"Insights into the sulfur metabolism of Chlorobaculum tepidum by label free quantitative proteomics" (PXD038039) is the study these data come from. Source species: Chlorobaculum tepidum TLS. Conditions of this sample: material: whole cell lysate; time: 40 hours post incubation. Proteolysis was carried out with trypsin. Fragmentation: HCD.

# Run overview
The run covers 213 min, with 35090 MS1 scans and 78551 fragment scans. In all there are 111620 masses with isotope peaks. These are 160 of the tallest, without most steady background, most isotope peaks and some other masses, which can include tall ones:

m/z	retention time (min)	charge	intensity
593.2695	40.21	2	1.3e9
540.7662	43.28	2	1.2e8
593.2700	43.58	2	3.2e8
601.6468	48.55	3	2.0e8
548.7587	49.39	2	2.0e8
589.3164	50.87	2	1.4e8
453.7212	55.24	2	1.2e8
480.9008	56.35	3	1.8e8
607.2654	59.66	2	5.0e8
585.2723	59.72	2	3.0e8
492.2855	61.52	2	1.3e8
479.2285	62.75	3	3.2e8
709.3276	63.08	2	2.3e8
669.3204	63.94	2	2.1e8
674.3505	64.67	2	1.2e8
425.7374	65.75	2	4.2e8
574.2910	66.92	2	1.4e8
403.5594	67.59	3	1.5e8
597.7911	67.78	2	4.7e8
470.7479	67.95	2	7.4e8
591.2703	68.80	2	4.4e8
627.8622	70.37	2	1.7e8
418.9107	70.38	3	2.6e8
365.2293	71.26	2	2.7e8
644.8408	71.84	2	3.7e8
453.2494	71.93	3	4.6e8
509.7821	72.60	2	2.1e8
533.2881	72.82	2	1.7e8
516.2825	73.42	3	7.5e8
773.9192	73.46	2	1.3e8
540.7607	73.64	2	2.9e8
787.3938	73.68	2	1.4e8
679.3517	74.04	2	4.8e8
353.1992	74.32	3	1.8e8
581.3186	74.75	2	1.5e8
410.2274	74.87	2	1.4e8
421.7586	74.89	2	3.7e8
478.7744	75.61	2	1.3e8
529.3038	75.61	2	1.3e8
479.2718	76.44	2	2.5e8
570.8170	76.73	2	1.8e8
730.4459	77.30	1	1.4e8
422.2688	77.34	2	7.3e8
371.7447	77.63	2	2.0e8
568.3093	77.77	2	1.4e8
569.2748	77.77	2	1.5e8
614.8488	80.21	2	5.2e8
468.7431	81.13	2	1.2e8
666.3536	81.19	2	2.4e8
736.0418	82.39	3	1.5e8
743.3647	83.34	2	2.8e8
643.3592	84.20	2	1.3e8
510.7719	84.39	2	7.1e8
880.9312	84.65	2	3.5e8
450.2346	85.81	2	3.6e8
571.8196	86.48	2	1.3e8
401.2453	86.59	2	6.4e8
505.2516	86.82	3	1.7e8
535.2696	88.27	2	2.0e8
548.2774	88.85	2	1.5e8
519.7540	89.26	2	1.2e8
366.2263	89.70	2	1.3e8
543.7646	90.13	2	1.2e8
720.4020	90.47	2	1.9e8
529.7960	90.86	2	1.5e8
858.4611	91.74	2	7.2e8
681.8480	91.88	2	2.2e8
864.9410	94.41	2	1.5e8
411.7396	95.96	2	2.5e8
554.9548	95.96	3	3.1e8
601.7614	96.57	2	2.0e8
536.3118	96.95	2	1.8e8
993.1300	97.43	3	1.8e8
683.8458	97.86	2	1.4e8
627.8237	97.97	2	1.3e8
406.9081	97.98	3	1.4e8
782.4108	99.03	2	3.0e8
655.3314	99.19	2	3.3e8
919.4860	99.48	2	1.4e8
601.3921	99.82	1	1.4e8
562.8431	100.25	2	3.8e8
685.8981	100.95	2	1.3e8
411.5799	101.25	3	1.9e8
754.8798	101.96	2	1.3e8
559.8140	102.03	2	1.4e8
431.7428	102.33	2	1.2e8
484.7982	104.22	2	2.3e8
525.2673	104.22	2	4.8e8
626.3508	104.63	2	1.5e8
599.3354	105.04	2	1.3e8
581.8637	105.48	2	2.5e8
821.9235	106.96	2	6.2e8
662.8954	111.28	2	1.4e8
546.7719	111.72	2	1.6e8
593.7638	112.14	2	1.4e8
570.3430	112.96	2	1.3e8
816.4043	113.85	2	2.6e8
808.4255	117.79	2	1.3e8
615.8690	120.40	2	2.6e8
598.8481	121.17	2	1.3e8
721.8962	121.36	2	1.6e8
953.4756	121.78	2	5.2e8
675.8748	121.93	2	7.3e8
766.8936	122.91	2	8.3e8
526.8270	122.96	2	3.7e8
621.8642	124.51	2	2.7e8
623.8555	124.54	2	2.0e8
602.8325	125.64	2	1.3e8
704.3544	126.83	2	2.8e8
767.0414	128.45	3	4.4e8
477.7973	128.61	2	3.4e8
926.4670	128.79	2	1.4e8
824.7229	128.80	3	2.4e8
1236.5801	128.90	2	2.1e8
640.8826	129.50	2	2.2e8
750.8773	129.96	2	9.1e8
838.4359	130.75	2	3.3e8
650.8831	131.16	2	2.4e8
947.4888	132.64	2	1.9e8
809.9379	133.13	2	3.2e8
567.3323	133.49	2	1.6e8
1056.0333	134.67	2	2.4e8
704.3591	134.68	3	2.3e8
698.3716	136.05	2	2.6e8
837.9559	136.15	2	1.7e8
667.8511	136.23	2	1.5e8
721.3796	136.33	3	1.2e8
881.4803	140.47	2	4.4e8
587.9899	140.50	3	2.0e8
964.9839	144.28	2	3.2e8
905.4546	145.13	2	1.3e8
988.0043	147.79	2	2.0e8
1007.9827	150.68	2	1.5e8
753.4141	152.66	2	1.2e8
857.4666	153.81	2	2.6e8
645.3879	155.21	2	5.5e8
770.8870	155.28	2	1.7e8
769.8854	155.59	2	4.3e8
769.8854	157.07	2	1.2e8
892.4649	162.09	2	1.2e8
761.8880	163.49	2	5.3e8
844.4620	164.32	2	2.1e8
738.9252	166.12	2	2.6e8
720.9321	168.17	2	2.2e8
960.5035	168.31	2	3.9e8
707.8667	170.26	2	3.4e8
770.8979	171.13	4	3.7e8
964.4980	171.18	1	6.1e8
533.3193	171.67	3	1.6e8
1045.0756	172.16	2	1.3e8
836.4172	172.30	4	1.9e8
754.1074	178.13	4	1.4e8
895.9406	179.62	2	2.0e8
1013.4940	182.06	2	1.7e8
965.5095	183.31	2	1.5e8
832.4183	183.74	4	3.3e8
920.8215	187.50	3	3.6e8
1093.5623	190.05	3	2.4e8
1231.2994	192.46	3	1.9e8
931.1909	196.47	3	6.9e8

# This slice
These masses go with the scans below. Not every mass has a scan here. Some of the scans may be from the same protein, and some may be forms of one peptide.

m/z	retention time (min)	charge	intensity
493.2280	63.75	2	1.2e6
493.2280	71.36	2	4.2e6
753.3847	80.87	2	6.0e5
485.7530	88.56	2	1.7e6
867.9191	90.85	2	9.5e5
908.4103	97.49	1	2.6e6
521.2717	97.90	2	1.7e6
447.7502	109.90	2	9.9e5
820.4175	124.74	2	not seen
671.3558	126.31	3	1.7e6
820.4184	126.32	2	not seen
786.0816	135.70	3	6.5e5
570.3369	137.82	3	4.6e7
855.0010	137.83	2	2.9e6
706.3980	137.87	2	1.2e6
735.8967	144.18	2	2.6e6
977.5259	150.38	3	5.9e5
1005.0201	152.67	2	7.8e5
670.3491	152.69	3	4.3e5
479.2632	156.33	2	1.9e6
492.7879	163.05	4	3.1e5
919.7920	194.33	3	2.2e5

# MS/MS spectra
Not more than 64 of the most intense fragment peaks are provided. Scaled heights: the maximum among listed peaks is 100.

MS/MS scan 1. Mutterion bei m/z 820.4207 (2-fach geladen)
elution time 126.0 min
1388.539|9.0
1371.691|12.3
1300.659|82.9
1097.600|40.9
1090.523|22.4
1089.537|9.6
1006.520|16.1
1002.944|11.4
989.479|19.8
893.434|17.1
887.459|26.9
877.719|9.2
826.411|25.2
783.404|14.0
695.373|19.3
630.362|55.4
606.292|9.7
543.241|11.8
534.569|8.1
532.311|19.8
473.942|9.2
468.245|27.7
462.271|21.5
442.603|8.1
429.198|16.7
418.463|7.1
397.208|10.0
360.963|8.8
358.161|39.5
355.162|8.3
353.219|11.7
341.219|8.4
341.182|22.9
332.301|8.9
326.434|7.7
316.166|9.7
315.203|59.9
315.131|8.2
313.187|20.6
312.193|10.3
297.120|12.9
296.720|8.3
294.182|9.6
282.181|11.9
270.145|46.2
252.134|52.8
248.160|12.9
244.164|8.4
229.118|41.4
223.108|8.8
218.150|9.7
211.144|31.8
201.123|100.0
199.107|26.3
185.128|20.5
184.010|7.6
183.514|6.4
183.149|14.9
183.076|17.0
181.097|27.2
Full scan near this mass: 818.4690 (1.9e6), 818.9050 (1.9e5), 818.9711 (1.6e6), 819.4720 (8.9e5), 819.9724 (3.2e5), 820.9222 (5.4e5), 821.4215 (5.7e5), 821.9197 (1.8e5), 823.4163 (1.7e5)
Marked peaks: 218.150 [y2 +AK], 315.203 [y3 +P], 462.271 [y4 +F], 630.362 [y6 +PA], 887.459 [y9 +AAD], 1097.600 [y11 +PL], 229.118 [b2 +DI], 358.161 [b3 +E], 429.198 [b4 +A], 543.241 [b5 +N], 201.123 [a2], 282.181 [int(PLA)], 297.120 [int(EAN-H2O)], 315.131 [int(EAN)], 316.166 [int(PAF)], 353.219 [int(PLAA)], 355.162 [int(AADP)], 468.245 [int(PLAAD)]
Best hit: DIEANPLAADPAFPAK (very high)
Source protein: Uncharacterized protein (CT2046, Q8KAV5)

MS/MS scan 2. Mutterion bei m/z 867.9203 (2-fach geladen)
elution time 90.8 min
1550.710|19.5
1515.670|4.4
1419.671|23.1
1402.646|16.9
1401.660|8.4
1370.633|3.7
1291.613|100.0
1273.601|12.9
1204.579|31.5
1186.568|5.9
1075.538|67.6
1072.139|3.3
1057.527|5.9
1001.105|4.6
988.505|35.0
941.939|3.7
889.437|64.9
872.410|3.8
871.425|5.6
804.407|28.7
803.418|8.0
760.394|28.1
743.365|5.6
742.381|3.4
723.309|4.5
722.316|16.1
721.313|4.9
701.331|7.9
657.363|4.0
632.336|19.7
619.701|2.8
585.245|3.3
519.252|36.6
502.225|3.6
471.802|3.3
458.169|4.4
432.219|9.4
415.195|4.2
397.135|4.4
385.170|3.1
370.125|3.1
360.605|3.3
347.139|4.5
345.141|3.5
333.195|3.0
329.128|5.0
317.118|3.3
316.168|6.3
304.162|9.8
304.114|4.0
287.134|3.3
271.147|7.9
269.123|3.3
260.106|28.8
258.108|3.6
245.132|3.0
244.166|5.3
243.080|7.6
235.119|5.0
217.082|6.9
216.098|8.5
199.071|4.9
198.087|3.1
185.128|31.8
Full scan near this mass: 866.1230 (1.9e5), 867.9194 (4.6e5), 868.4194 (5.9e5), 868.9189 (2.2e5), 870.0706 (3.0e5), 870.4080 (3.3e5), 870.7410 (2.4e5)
Marked peaks: 304.162 [y2 +ER], 432.219 [y3 +Q], 519.252 [y4 +S], 632.336 [y5 +L], 760.394 [y6 +Q], 889.437 [y7 +E], 988.505 [y8 +V], 1075.538 [y9 +S], 1204.579 [y10 +E], 1291.613 [y11 +S], 1419.671 [y12 +Q], 1550.710 [y13 +M], 185.128 [b2 +AI], 316.168 [b3 +M], 287.134 [y2-NH3], 415.195 [y3-NH3], 502.225 [y4-NH3], 742.381 [y6-H2O], 743.365 [y6-NH3], 871.425 [y7-H2O], 872.410 [y7-NH3], 1057.527 [y9-H2O], 1186.568 [y10-H2O], 1273.601 [y11-H2O], 1401.660 [y12-H2O], 1402.646 [y12-NH3], 701.331 [y12-H2O^2+], 198.087 [int(QS-H2O)], 199.071 [int(SE-H2O)], 216.098 [int(QS)], 217.082 [int(SE)], 245.132 [int(IM)], 258.108 [int(EQ)], 260.106 [int(MQ)], 304.114 [int(SES)], 329.128 [int(MQS-H2O)], 345.141 [int(QSE)], 347.139 [int(MQS)]
Best hit: AIMQSESVEQLSQER (very high)
Source protein: CBS domain protein (CT1038, Q8KDK9)

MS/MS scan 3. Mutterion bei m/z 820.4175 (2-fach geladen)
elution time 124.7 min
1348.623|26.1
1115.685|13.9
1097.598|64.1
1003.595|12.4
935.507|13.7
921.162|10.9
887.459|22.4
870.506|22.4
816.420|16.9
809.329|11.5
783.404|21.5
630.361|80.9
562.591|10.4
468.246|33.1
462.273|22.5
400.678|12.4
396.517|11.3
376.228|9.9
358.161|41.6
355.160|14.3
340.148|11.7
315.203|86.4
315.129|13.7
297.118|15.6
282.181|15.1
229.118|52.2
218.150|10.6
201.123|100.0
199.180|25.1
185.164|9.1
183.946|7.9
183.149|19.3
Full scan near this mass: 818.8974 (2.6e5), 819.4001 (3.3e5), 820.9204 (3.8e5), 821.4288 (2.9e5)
Same precursor as scan 1. The peaks in common include that scan's b2, b3, y2, y3, y4, y6, y9 and y11.
Marked peaks: 218.150 [y2 +AK], 315.203 [y3 +P], 462.273 [y4 +F], 630.361 [y6 +PA], 816.420 [y8 +AD], 887.459 [y9 +A], 1097.598 [y11 +PL], 229.118 [b2 +DI], 358.161 [b3 +E], 340.148 [b3-H2O], 201.123 [a2], 282.181 [int(PLA)], 297.118 [int(EAN-H2O)], 315.129 [int(EAN)], 355.160 [int(AADP)], 468.246 [int(PLAAD)]
Best hit: DIEANPLAADPAFPAK (very high)
Source protein: Uncharacterized protein (CT2046, Q8KAV5)

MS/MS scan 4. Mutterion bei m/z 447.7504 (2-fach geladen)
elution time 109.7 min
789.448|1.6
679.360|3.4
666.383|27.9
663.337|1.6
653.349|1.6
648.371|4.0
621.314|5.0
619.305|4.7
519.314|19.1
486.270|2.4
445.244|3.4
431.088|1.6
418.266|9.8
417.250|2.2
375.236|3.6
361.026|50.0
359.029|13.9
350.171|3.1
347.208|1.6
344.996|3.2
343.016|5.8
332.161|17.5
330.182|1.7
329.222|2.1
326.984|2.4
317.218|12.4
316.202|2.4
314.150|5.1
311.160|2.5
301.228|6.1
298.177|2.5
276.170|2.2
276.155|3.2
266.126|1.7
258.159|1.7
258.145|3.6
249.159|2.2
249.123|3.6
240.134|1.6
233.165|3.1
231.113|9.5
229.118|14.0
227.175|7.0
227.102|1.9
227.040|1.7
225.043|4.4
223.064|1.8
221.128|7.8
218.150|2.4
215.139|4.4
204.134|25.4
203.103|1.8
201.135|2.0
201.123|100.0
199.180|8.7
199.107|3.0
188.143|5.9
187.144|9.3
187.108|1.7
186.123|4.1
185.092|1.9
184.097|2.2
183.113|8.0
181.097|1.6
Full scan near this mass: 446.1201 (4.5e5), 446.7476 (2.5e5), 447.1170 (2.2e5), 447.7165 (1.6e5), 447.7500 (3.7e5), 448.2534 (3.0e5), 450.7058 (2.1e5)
Marked peaks: 204.134 [y2 +GK], 317.218 [y3 +I], 418.266 [y4 +T], 519.314 [y5 +T], 666.383 [y6 +F], 229.118 [b2 +DL], 186.123 [y2-H2O], 187.108 [y2-NH3], 648.371 [y6-H2O], 201.123 [a2], 185.092 [int(TT-H2O)], 187.144 [int(TI-CO)], 203.103 [int(TT)], 215.139 [int(TI)], 221.128 [int(FT-CO)], 231.113 [int(FT-H2O)], 249.123 [int(FT)], 332.161 [int(FTT-H2O)], 350.171 [int(FTT)]
Best hit: DLFTTIGK (very high)
Source protein: CBS domain protein (CT1038, Q8KDK9)

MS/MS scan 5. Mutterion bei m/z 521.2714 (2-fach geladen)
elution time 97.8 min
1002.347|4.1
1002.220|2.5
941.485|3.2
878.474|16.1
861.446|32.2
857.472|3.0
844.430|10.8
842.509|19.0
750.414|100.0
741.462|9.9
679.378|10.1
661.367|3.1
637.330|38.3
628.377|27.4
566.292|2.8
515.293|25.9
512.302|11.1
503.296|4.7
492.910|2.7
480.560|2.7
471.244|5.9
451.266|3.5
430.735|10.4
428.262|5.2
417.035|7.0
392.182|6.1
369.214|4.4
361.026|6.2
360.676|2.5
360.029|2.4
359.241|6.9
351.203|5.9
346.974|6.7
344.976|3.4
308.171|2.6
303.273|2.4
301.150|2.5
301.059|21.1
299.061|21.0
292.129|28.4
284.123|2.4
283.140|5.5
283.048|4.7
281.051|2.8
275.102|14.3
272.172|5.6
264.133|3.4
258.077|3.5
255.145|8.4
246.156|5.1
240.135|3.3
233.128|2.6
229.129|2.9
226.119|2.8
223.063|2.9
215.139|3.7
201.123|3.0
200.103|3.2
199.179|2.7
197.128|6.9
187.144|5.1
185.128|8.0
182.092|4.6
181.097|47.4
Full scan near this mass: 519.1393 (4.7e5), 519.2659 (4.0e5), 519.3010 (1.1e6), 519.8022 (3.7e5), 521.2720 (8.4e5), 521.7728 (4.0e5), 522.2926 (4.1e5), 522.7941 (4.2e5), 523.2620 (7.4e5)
Marked peaks: 246.156 [y2 +RA], 359.241 [y3 +I], 637.330 [y5 +DY], 750.414 [y6 +L], 878.474 [y7 +Q], 292.129 [b2 +YQ], 229.129 [y2-NH3], 861.446 [y7-NH3], 430.735 [y7-H2O^2+], 275.102 [b2-NH3], 264.133 [a2], 392.182 [int(LDY)]
Best hit: YQLDYIRA (very high)
Source protein: CBS domain protein (CT1038, Q8KDK9)

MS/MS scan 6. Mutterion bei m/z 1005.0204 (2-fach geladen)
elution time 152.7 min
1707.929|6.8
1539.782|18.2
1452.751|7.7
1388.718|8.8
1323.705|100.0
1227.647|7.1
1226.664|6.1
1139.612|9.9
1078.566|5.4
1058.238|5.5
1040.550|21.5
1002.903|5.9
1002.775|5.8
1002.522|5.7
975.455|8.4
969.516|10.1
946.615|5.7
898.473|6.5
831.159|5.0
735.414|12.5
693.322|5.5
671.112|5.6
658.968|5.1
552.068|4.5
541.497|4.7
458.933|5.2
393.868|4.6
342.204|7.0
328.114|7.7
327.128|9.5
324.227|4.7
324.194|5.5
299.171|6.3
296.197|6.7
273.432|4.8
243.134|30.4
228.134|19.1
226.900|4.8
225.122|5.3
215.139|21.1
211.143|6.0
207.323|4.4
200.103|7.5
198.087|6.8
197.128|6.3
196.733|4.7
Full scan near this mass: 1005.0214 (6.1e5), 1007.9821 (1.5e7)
Marked peaks: 735.414 [y7], 898.473 [y8 +Y], 969.516 [y9 +A], 1040.550 [y10 +A], 1139.612 [y11 +V], 1226.664 [y12 +S], 1323.705 [y13 +P], 1452.751 [y14 +E], 1539.782 [y15 +S], 243.134 [b2 +EL], 342.204 [b3 +V], 225.122 [b2-H2O], 324.194 [b3-H2O], 215.139 [a2], 228.134 [int(VQ)]
Best hit: ELVQSEPSVAAYFTGAIAR (very high)
Source protein: CBS domain protein (CT1038, Q8KDK9)

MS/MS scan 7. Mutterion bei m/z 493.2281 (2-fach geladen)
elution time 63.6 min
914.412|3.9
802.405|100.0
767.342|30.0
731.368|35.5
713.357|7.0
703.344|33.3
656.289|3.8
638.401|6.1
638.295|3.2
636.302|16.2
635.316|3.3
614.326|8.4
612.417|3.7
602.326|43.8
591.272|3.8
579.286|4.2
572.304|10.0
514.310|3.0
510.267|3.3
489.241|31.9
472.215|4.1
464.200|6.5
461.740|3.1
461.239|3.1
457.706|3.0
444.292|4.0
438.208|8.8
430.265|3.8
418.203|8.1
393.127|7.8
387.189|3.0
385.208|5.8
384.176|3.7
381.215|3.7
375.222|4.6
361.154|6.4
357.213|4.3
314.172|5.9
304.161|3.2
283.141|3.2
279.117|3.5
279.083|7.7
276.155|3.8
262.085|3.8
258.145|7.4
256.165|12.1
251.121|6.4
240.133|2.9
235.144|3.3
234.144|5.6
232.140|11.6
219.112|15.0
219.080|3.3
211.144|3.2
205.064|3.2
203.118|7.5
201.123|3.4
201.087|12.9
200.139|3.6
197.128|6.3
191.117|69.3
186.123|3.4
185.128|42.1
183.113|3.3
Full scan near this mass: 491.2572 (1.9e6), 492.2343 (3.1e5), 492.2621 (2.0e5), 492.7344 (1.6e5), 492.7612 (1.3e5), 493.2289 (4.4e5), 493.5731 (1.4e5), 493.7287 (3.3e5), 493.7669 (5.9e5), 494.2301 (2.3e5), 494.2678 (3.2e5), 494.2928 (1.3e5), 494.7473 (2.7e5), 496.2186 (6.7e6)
Marked peaks: 276.155 [y2 +EK], 375.222 [y3 +V], 636.302 [y5 +M(+15.99)N], 767.342 [y6 +M], 384.176 [y6^2+], 914.412 [y7 +F], 457.706 [y7^2+], 219.112 [b2 +AF], 258.145 [y2-H2O], 357.213 [y3-H2O], 572.304 [y5-CH4SO], 703.344 [y6-CH4SO], 191.117 [a2], 361.154 [int(M(+15.99)NV)], 393.127 [int(MM(+15.99)N)]
Best hit: AFMM(+15.99)NVEK (very high)
Source protein: Uncharacterized protein (CT2046, Q8KAV5)
Likely interfering peptide: ALAEIANER (2+), giving 185.128 [b2], 256.165 [b3], 304.161 [y2], 385.208 [b4], 418.203 [y3], 489.241 [y4], 602.326 [y5], 731.368 [y6], 802.405 [y7]

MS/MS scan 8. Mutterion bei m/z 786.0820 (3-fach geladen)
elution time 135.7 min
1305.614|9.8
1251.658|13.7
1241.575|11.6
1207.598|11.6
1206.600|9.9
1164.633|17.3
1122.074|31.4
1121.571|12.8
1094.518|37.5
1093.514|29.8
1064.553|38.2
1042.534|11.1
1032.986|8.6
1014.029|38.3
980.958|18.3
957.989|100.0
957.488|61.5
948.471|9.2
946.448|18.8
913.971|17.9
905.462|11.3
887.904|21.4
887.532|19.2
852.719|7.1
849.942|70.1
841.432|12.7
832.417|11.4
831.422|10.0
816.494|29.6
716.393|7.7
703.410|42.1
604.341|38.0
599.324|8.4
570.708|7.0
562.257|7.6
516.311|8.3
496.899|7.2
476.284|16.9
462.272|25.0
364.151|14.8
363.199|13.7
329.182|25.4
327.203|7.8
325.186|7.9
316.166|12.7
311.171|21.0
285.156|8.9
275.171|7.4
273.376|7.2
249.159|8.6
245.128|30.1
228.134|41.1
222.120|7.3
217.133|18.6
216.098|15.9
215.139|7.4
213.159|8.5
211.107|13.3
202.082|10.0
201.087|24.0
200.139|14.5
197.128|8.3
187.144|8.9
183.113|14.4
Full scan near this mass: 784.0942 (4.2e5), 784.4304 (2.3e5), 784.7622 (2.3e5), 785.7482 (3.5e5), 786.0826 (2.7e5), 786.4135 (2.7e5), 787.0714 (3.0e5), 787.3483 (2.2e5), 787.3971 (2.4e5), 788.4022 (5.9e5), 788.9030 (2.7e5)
Marked peaks: nothing assigned
Best hit: unassigned

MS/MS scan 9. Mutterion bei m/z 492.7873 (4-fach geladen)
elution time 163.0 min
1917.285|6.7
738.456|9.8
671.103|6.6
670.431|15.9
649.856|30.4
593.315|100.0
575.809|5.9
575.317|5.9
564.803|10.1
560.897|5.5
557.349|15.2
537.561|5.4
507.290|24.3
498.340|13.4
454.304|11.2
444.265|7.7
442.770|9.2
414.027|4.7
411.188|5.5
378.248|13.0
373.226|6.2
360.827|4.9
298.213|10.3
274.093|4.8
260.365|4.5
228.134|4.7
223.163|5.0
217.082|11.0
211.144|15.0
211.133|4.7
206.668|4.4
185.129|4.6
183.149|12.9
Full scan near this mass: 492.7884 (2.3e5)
Marked peaks: 498.340 [y4], 378.248 [y6^2+ +TR], 442.770 [y7^2+ +E], 507.290 [y8^2+ +E], 564.803 [y9^2+ +D], 593.315 [y10^2+ +G], 649.856 [y11^2+ +I], 373.226 [b3 +MKL], 557.349 [b5 +IA], 670.431 [b6 +L], 738.456 [y6-NH3], 183.149 [int(PL-CO)], 185.129 [int(IA)], 211.144 [int(PL)], 298.213 [int(LIA)]
Best hit: MKLIALIGDEETRPLIR (very high)
Source protein: Uncharacterized protein (CT2046, Q8KAV5)

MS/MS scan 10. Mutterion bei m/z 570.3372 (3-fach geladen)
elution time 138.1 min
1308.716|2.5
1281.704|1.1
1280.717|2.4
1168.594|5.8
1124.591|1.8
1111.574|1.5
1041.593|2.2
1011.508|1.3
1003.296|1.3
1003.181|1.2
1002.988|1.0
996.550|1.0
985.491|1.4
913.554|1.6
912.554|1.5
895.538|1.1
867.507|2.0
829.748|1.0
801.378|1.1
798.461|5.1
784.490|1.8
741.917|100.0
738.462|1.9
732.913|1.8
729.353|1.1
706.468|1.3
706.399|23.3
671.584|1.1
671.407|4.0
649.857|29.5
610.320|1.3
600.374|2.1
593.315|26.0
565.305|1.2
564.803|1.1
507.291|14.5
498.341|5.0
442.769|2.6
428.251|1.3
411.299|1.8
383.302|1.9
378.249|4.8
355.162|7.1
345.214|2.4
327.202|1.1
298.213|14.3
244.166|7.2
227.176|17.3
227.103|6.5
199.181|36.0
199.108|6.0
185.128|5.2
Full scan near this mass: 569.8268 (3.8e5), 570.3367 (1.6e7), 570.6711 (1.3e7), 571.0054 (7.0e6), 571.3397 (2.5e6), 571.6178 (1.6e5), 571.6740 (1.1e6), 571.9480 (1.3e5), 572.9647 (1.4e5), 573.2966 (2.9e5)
Against scan 9, the neutral mass is about 259.13 Da lighter. The peaks in common include that scan's y4, y6^2+, y7^2+, y8^2+, y9^2+, y10^2+ and y11^2+. Moved by the same mass: that scan's b5 to 298.213 (b3 here), b6 to 411.299 (b4 here).
Marked peaks: 498.341 [y4], 378.249 [y6^2+ +TR], 442.769 [y7^2+ +E], 507.291 [y8^2+ +E], 564.803 [y9^2+ +D], 593.315 [y10^2+ +G], 649.857 [y11^2+ +I], 706.399 [y12^2+ +L], 741.917 [y13^2+ +A], 798.461 [y14^2+ +I], 227.176 [b2 +LI], 298.213 [b3 +A], 411.299 [b4 +L], 1308.716 [b12], 738.462 [y6-NH3], 867.507 [y7-NH3], 996.550 [y8-NH3], 1111.574 [y9-NH3], 1168.594 [y10-NH3], 732.913 [y13-H2O^2+], 199.181 [a2], 383.302 [a4], 1280.717 [a12], 185.128 [int(IA)], 565.305 [y9^2+ isotope]
Best hit: LIALIGDEETRPLIR (very high)
Source protein: Uncharacterized protein (CT2046, Q8KAV5)

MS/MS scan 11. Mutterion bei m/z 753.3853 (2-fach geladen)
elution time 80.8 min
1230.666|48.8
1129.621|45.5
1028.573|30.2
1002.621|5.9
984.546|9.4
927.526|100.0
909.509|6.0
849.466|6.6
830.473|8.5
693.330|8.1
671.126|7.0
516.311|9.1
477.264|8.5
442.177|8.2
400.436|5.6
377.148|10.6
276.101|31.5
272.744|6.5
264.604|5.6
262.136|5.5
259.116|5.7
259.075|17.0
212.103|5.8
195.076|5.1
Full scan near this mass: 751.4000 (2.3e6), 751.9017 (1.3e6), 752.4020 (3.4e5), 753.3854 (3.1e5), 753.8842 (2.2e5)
Marked peaks: 516.311 [y4], 830.473 [y7 +SNI], 927.526 [y8 +P], 1028.573 [y9 +T], 1129.621 [y10 +T], 1230.666 [y11 +T], 276.101 [b2 +M(+15.99)Q], 377.148 [b3 +T], 909.509 [y8-H2O], 212.103 [b2-CH4SO], 259.075 [b2-NH3]
Best hit: M(+15.99)QTTTPSNIIVER (very high)
Source protein: CBS domain protein (CT1038, Q8KDK9)

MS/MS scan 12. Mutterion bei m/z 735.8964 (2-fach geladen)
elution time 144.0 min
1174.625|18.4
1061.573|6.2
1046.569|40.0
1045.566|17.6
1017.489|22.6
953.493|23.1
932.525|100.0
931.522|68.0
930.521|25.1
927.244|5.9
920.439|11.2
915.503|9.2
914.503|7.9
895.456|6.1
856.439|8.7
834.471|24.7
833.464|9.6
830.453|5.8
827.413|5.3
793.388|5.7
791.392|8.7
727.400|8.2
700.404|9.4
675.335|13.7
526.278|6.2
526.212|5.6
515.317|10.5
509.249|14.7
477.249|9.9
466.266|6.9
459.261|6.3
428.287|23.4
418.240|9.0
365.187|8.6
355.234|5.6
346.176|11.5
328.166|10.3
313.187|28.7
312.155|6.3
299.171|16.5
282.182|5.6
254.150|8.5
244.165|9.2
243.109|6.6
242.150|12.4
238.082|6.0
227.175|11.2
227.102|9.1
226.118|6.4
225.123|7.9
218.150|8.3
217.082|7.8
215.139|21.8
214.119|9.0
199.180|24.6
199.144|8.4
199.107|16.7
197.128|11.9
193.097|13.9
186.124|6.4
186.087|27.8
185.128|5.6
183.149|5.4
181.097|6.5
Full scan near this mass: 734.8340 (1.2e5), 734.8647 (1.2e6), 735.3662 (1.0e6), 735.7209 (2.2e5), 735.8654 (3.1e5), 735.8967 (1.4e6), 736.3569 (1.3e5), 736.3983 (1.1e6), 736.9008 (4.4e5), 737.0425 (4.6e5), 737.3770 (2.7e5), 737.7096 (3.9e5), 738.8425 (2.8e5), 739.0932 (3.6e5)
Marked peaks: 526.278 [y4], 833.464 [y7 +PPL], 930.521 [y8 +P], 186.087 [b2 +NA], 299.171 [b3 +L], 509.249 [y4-NH3]
Best hit: NALQNPPPLGFFR (high)
Source protein: CBS domain protein (CT1038, Q8KDK9)

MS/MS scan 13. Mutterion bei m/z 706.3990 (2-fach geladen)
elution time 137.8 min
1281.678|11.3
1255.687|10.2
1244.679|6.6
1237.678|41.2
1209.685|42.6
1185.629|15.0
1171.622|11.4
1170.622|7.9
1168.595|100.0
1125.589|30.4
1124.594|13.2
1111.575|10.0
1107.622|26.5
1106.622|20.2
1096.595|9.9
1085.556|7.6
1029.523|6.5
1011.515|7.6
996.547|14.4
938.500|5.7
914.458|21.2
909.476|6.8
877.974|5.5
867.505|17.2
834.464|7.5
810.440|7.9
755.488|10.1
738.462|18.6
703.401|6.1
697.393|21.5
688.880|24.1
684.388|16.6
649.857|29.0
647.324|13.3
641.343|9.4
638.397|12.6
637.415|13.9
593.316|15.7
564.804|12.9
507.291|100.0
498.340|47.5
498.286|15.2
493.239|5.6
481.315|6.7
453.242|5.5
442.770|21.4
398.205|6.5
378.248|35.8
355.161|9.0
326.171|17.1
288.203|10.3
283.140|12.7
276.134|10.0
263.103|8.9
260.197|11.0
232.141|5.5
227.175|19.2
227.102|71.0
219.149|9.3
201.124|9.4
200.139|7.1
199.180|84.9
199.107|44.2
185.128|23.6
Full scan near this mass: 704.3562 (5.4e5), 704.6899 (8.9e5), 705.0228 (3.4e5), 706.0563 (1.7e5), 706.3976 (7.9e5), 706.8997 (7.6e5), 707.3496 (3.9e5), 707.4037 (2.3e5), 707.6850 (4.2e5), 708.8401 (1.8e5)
Against scan 10, the neutral mass is about 297.21 Da lighter. Recurring here: scan 10's b2, y4, y6^2+, y7^2+, y8^2+, y9^2+, y10^2+ and y11^2+. Moved by the same mass: that scan's b12 to 1011.515 (b9 here).
Marked peaks: 288.203 [y2 +IR], 498.340 [y4 +PL], 755.488 [y6 +TR], 378.248 [y6^2+], 442.770 [y7^2+ +E], 507.291 [y8^2+ +E], 564.804 [y9^2+ +D], 1185.629 [y10 +G], 593.316 [y10^2+], 649.857 [y11^2+ +I], 227.175 [b2 +LI], 914.458 [b8], 1011.515 [b9 +P], 1124.594 [b10 +L], 1237.678 [b11 +I], 481.315 [y4-NH3], 637.415 [y5-NH3], 738.462 [y6-NH3], 867.505 [y7-NH3], 996.547 [y8-NH3], 498.286 [y8-H2O^2+], 1111.575 [y9-NH3], 1168.595 [y10-NH3], 1281.678 [y11-NH3], 641.343 [y11-NH3^2+], 199.180 [a2], 1096.595 [a10], 1209.685 [a11], 697.393 [prec-H2O^2+]
Best hit: LIGDEETRPLIR (very high)
Source protein: Uncharacterized protein (CT2046, Q8KAV5)

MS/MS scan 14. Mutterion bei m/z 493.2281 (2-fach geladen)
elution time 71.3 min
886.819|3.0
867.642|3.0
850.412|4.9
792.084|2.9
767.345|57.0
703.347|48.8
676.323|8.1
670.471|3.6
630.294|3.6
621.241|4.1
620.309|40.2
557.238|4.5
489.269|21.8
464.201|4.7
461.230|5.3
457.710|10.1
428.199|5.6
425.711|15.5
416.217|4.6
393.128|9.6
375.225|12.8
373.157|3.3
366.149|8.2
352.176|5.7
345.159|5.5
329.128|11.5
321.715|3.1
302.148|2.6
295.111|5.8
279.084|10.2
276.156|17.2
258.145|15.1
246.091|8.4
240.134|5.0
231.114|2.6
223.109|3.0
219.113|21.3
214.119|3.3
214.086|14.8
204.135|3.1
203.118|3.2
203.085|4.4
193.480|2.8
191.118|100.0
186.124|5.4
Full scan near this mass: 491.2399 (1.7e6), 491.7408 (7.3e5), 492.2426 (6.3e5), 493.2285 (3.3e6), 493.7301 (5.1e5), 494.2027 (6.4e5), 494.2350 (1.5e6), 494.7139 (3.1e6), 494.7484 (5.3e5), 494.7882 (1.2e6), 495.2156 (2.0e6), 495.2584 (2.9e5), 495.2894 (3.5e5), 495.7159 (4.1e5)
Same precursor as scan 7, but 8 min later. A modification may sit on another residue here, which would move the fragments between the two sites. Recurring here: that scan's b2, y2, y3, y6 and y7^2+.
Marked peaks: 276.156 [y2 +EK], 375.225 [y3 +V], 489.269 [y4 +N], 620.309 [y5 +M], 767.345 [y6 +M(+15.99)], 457.710 [y7^2+ +F], 219.113 [b2 +AF], 366.149 [b3 +M(+15.99)], 258.145 [y2-H2O], 302.148 [y5-NH3^2+], 703.347 [y6-CH4SO], 850.412 [y7-CH4SO], 425.711 [y7-CH4SO^2+], 191.118 [a2], 461.230 [prec-CH4SO^2+], 186.124 [int(NV-CO)], 214.119 [int(NV)], 246.091 [int(MN)], 279.084 [int(M(+15.99)M)], 295.111 [int(FM(+15.99))], 345.159 [int(MNV)], 393.128 [int(M(+15.99)MN)]
Best hit: AFM(+15.99)MNVEK (very high)
Source protein: Uncharacterized protein (CT2046, Q8KAV5)

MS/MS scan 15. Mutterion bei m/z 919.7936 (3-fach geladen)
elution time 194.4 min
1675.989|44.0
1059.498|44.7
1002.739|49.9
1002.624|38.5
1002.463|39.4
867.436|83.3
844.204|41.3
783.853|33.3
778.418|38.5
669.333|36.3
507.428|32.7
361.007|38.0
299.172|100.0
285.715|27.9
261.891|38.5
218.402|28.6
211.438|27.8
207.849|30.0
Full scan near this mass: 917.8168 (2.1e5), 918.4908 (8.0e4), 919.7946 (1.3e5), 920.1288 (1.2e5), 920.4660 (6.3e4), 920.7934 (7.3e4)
Marked peaks: nothing assigned
Best hit: none found

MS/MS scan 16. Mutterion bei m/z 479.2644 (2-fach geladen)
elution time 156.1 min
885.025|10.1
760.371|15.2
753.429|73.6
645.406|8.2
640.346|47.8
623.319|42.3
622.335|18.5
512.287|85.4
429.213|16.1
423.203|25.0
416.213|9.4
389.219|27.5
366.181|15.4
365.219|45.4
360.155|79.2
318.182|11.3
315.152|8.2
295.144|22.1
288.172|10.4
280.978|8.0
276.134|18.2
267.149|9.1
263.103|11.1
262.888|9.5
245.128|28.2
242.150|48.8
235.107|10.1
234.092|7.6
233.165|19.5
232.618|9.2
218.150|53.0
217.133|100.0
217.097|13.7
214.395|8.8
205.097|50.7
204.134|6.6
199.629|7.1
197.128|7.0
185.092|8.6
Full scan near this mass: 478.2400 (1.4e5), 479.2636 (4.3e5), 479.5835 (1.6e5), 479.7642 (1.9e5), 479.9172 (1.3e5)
Marked peaks: 218.150 [y2 +AK], 365.219 [y3 +F], 512.287 [y4 +F], 640.346 [y5 +Q], 753.429 [y6 +L], 205.097 [b2 +GF], 318.182 [b3 +L], 623.319 [y5-NH3], 429.213 [b4-NH3], 242.150 [int(LQ)], 267.149 [int(FF-CO)], 276.134 [int(QF)], 295.144 [int(FF)], 366.181 [int(FFA)], 389.219 [int(FLQ)], 423.203 [int(QFF)]
Best hit: GFLQFFAK (very high)
Source protein: CBS domain protein (CT1038, Q8KDK9)

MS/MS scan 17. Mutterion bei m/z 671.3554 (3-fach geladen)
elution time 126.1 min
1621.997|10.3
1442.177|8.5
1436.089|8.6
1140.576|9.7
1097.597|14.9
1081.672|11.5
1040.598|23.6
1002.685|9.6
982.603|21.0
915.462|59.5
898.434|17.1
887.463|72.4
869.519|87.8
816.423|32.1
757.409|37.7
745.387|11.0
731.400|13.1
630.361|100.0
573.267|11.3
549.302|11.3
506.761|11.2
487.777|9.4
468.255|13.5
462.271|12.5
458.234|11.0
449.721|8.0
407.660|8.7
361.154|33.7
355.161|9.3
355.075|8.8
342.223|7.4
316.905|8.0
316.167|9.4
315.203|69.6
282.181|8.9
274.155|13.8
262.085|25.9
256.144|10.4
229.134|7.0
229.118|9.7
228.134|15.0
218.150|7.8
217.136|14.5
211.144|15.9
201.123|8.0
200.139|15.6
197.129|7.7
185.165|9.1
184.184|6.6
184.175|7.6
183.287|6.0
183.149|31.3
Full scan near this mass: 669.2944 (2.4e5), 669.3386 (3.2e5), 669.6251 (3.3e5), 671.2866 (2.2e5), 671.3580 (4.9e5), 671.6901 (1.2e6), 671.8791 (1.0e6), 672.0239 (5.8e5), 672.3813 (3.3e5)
Compared with scan 1, the neutral mass is about 372.22 Da heavier. Recurring here: scan 1's y2, y3, y4, y6, y9 and y11. Moved by the same mass: scan 1's b5 to 915.462 (b8 here).
Marked peaks: 218.150 [y2 +AK], 315.203 [y3 +P], 462.271 [y4 +F], 630.361 [y6 +PA], 745.387 [y7 +D], 816.423 [y8 +A], 887.463 [y9 +A], 1097.597 [y11 +PL], 549.302 [y11^2+], 915.462 [b8], 458.234 [b8^2+], 506.761 [b9^2+ +P], 200.139 [y2-H2O], 201.123 [y2-NH3], 898.434 [b8-NH3], 449.721 [b8-NH3^2+], 217.136 [a2], 183.149 [int(PL-CO)], 211.144 [int(PL)], 229.118 [int(DI)], 282.181 [int(PLA)], 316.167 [int(PAF)], 355.161 [int(AADP)]
Best hit: IMKDIEANPLAADPAFPAK (very high)
Source protein: Uncharacterized protein (CT2046, Q8KAV5)
Likely interfering peptide: NM(+15.99)VLPQALATLR (2+), giving 262.085 [b2], 361.154 [b3], 869.519 [y8], 982.603 [y9], 1081.672 [y10]

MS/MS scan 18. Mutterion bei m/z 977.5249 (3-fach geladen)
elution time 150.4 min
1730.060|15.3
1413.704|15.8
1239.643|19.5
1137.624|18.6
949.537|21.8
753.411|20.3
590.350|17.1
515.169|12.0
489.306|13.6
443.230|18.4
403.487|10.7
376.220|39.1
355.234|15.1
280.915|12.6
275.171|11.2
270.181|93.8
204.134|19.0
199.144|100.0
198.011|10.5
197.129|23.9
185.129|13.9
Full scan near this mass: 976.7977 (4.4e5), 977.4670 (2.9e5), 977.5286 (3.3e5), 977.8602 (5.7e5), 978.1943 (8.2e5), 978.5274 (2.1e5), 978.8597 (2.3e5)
Marked peaks: 204.134 [y2 +GK], 275.171 [y3 +A], 376.220 [y4 +T], 489.306 [y5 +I], 590.350 [y6 +T], 753.411 [y7 +Y], 949.537 [y9 +PV], 199.144 [b2 +VV], 270.181 [b3 +A], 1137.624 [b11], 185.129 [int(AI)], 197.129 [int(PV)], 355.234 [int(VAIA)]
Best hit: VVAIAGQVNERPVSEIMTSPVYTITAGK (high)
Source protein: CBS domain protein (CT1038, Q8KDK9)

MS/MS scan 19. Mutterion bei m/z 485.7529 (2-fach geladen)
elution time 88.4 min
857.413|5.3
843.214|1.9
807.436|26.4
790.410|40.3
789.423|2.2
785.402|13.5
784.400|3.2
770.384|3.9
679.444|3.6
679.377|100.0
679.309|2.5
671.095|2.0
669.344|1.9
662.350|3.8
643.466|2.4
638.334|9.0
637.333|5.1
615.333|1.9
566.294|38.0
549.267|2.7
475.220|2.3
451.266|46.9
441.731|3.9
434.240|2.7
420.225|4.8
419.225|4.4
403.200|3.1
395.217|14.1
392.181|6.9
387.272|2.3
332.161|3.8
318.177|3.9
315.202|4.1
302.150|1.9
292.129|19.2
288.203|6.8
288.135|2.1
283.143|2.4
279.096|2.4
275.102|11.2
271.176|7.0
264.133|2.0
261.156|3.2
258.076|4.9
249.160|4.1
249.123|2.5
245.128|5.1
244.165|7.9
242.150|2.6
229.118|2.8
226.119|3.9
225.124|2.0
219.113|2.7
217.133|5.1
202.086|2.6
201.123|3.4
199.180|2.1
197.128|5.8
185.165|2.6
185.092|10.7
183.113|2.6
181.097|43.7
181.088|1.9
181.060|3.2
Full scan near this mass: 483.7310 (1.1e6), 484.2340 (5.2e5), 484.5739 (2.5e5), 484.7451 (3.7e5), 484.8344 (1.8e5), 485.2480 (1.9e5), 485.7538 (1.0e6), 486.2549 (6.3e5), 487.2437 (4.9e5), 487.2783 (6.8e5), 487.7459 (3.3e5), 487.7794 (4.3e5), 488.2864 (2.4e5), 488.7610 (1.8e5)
Against scan 5, this peptide measures about 71.04 Da lighter. The peaks in common include scan 5's b2. Moved by the same mass: that scan's y3 to 288.203 (y2 here), y5 to 566.294 (y4 here), y6 to 679.377 (y5 here), y7 to 807.436 (y6 here).
Marked peaks: 288.203 [y2 +IR], 451.266 [y3 +Y], 566.294 [y4 +D], 679.377 [y5 +L], 807.436 [y6 +Q], 292.129 [b2 +YQ], 271.176 [y2-NH3], 434.240 [y3-NH3], 549.267 [y4-NH3], 662.350 [y5-NH3], 789.423 [y6-H2O], 790.410 [y6-NH3], 395.217 [y6-H2O^2+], 275.102 [b2-NH3], 264.133 [a2], 201.123 [int(LD-CO)], 229.118 [int(LD)], 242.150 [int(QL)], 279.096 [int(DY)], 392.181 [int(LDY)]
Best hit: YQLDYIR (very high)
Source protein: CBS domain protein (CT1038, Q8KDK9)

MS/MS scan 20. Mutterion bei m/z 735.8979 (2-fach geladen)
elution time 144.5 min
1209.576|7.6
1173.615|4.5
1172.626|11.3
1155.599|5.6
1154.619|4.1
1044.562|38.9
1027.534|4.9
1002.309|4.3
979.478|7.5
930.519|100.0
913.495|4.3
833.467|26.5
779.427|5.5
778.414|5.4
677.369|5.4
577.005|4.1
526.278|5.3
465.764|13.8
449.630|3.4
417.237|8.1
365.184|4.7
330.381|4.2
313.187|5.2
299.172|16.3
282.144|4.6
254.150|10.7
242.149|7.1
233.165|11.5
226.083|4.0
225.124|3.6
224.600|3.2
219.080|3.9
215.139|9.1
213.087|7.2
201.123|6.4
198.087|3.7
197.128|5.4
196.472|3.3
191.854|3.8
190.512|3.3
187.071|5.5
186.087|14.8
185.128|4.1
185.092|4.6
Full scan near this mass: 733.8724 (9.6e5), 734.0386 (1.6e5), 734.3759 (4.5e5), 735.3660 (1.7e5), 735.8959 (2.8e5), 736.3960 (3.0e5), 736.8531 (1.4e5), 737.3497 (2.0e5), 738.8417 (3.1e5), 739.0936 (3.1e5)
The same precursor as scan 12. The peaks in common include scan 12's b2, b3, y4, y7 and y8.
Marked peaks: 526.278 [y4], 833.467 [y7 +PPL], 417.237 [y7^2+], 930.519 [y8 +P], 465.764 [y8^2+], 1044.562 [y9 +N], 1172.626 [y10 +Q], 186.087 [b2 +NA], 299.172 [b3 +L], 913.495 [y8-NH3], 1027.534 [y9-NH3], 1155.599 [y10-NH3], 282.144 [b3-NH3], 185.128 [int(AL)], 242.149 [int(LQ)], 313.187 [int(ALQ)]
Best hit: NALQNPPPLGFFR (very high)
Source protein: CBS domain protein (CT1038, Q8KDK9)

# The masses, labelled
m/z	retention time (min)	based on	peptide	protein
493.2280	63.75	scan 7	AFMM(+15.99)NVEK	Uncharacterized protein (Q8KAV5)
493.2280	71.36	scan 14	AFM(+15.99)MNVEK	Uncharacterized protein (Q8KAV5)
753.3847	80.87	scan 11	M(+15.99)QTTTPSNIIVER	CBS domain protein (Q8KDK9)
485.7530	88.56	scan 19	YQLDYIR	CBS domain protein (Q8KDK9)
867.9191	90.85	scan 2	AIMQSESVEQLSQER	CBS domain protein (Q8KDK9)
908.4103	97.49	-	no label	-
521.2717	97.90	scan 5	YQLDYIRA	CBS domain protein (Q8KDK9)
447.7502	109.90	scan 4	DLFTTIGK	CBS domain protein (Q8KDK9)
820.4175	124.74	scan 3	DIEANPLAADPAFPAK	Uncharacterized protein (Q8KAV5)
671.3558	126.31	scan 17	IMKDIEANPLAADPAFPAK	Uncharacterized protein (Q8KAV5)
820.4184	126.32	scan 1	DIEANPLAADPAFPAK	Uncharacterized protein (Q8KAV5)
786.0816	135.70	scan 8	no label	-
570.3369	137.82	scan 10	LIALIGDEETRPLIR	Uncharacterized protein (Q8KAV5)
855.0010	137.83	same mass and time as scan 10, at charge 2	LIALIGDEETRPLIR	Uncharacterized protein (Q8KAV5)
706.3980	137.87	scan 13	LIGDEETRPLIR	Uncharacterized protein (Q8KAV5)
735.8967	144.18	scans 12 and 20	NALQNPPPLGFFR	CBS domain protein (Q8KDK9)
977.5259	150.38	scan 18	VVAIAGQVNERPVSEIMTSPVYTITAGK	CBS domain protein (Q8KDK9)
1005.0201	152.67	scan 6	ELVQSEPSVAAYFTGAIAR	CBS domain protein (Q8KDK9)
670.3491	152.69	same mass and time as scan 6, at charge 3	ELVQSEPSVAAYFTGAIAR	CBS domain protein (Q8KDK9)
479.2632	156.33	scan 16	GFLQFFAK	CBS domain protein (Q8KDK9)
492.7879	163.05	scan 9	MKLIALIGDEETRPLIR	Uncharacterized protein (Q8KAV5)
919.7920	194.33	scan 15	no label	-

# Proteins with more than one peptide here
- Scans 1, 3, 7, 9, 10, 13, 14 and 17: 6 peptides of Uncharacterized protein (CT2046, Q8KAV5). These scans cover residues 1-17 and 74-100 of its 102 residues.
- Scans 2, 4, 5, 6, 11, 12, 16, 18, 19 and 20: 9 peptides of CBS domain protein (CT1038, Q8KDK9). These scans cover residues 1-13, 124-142, 229-256, 308-322, 506-526, 630-637 and 646-653 of its 653 residues.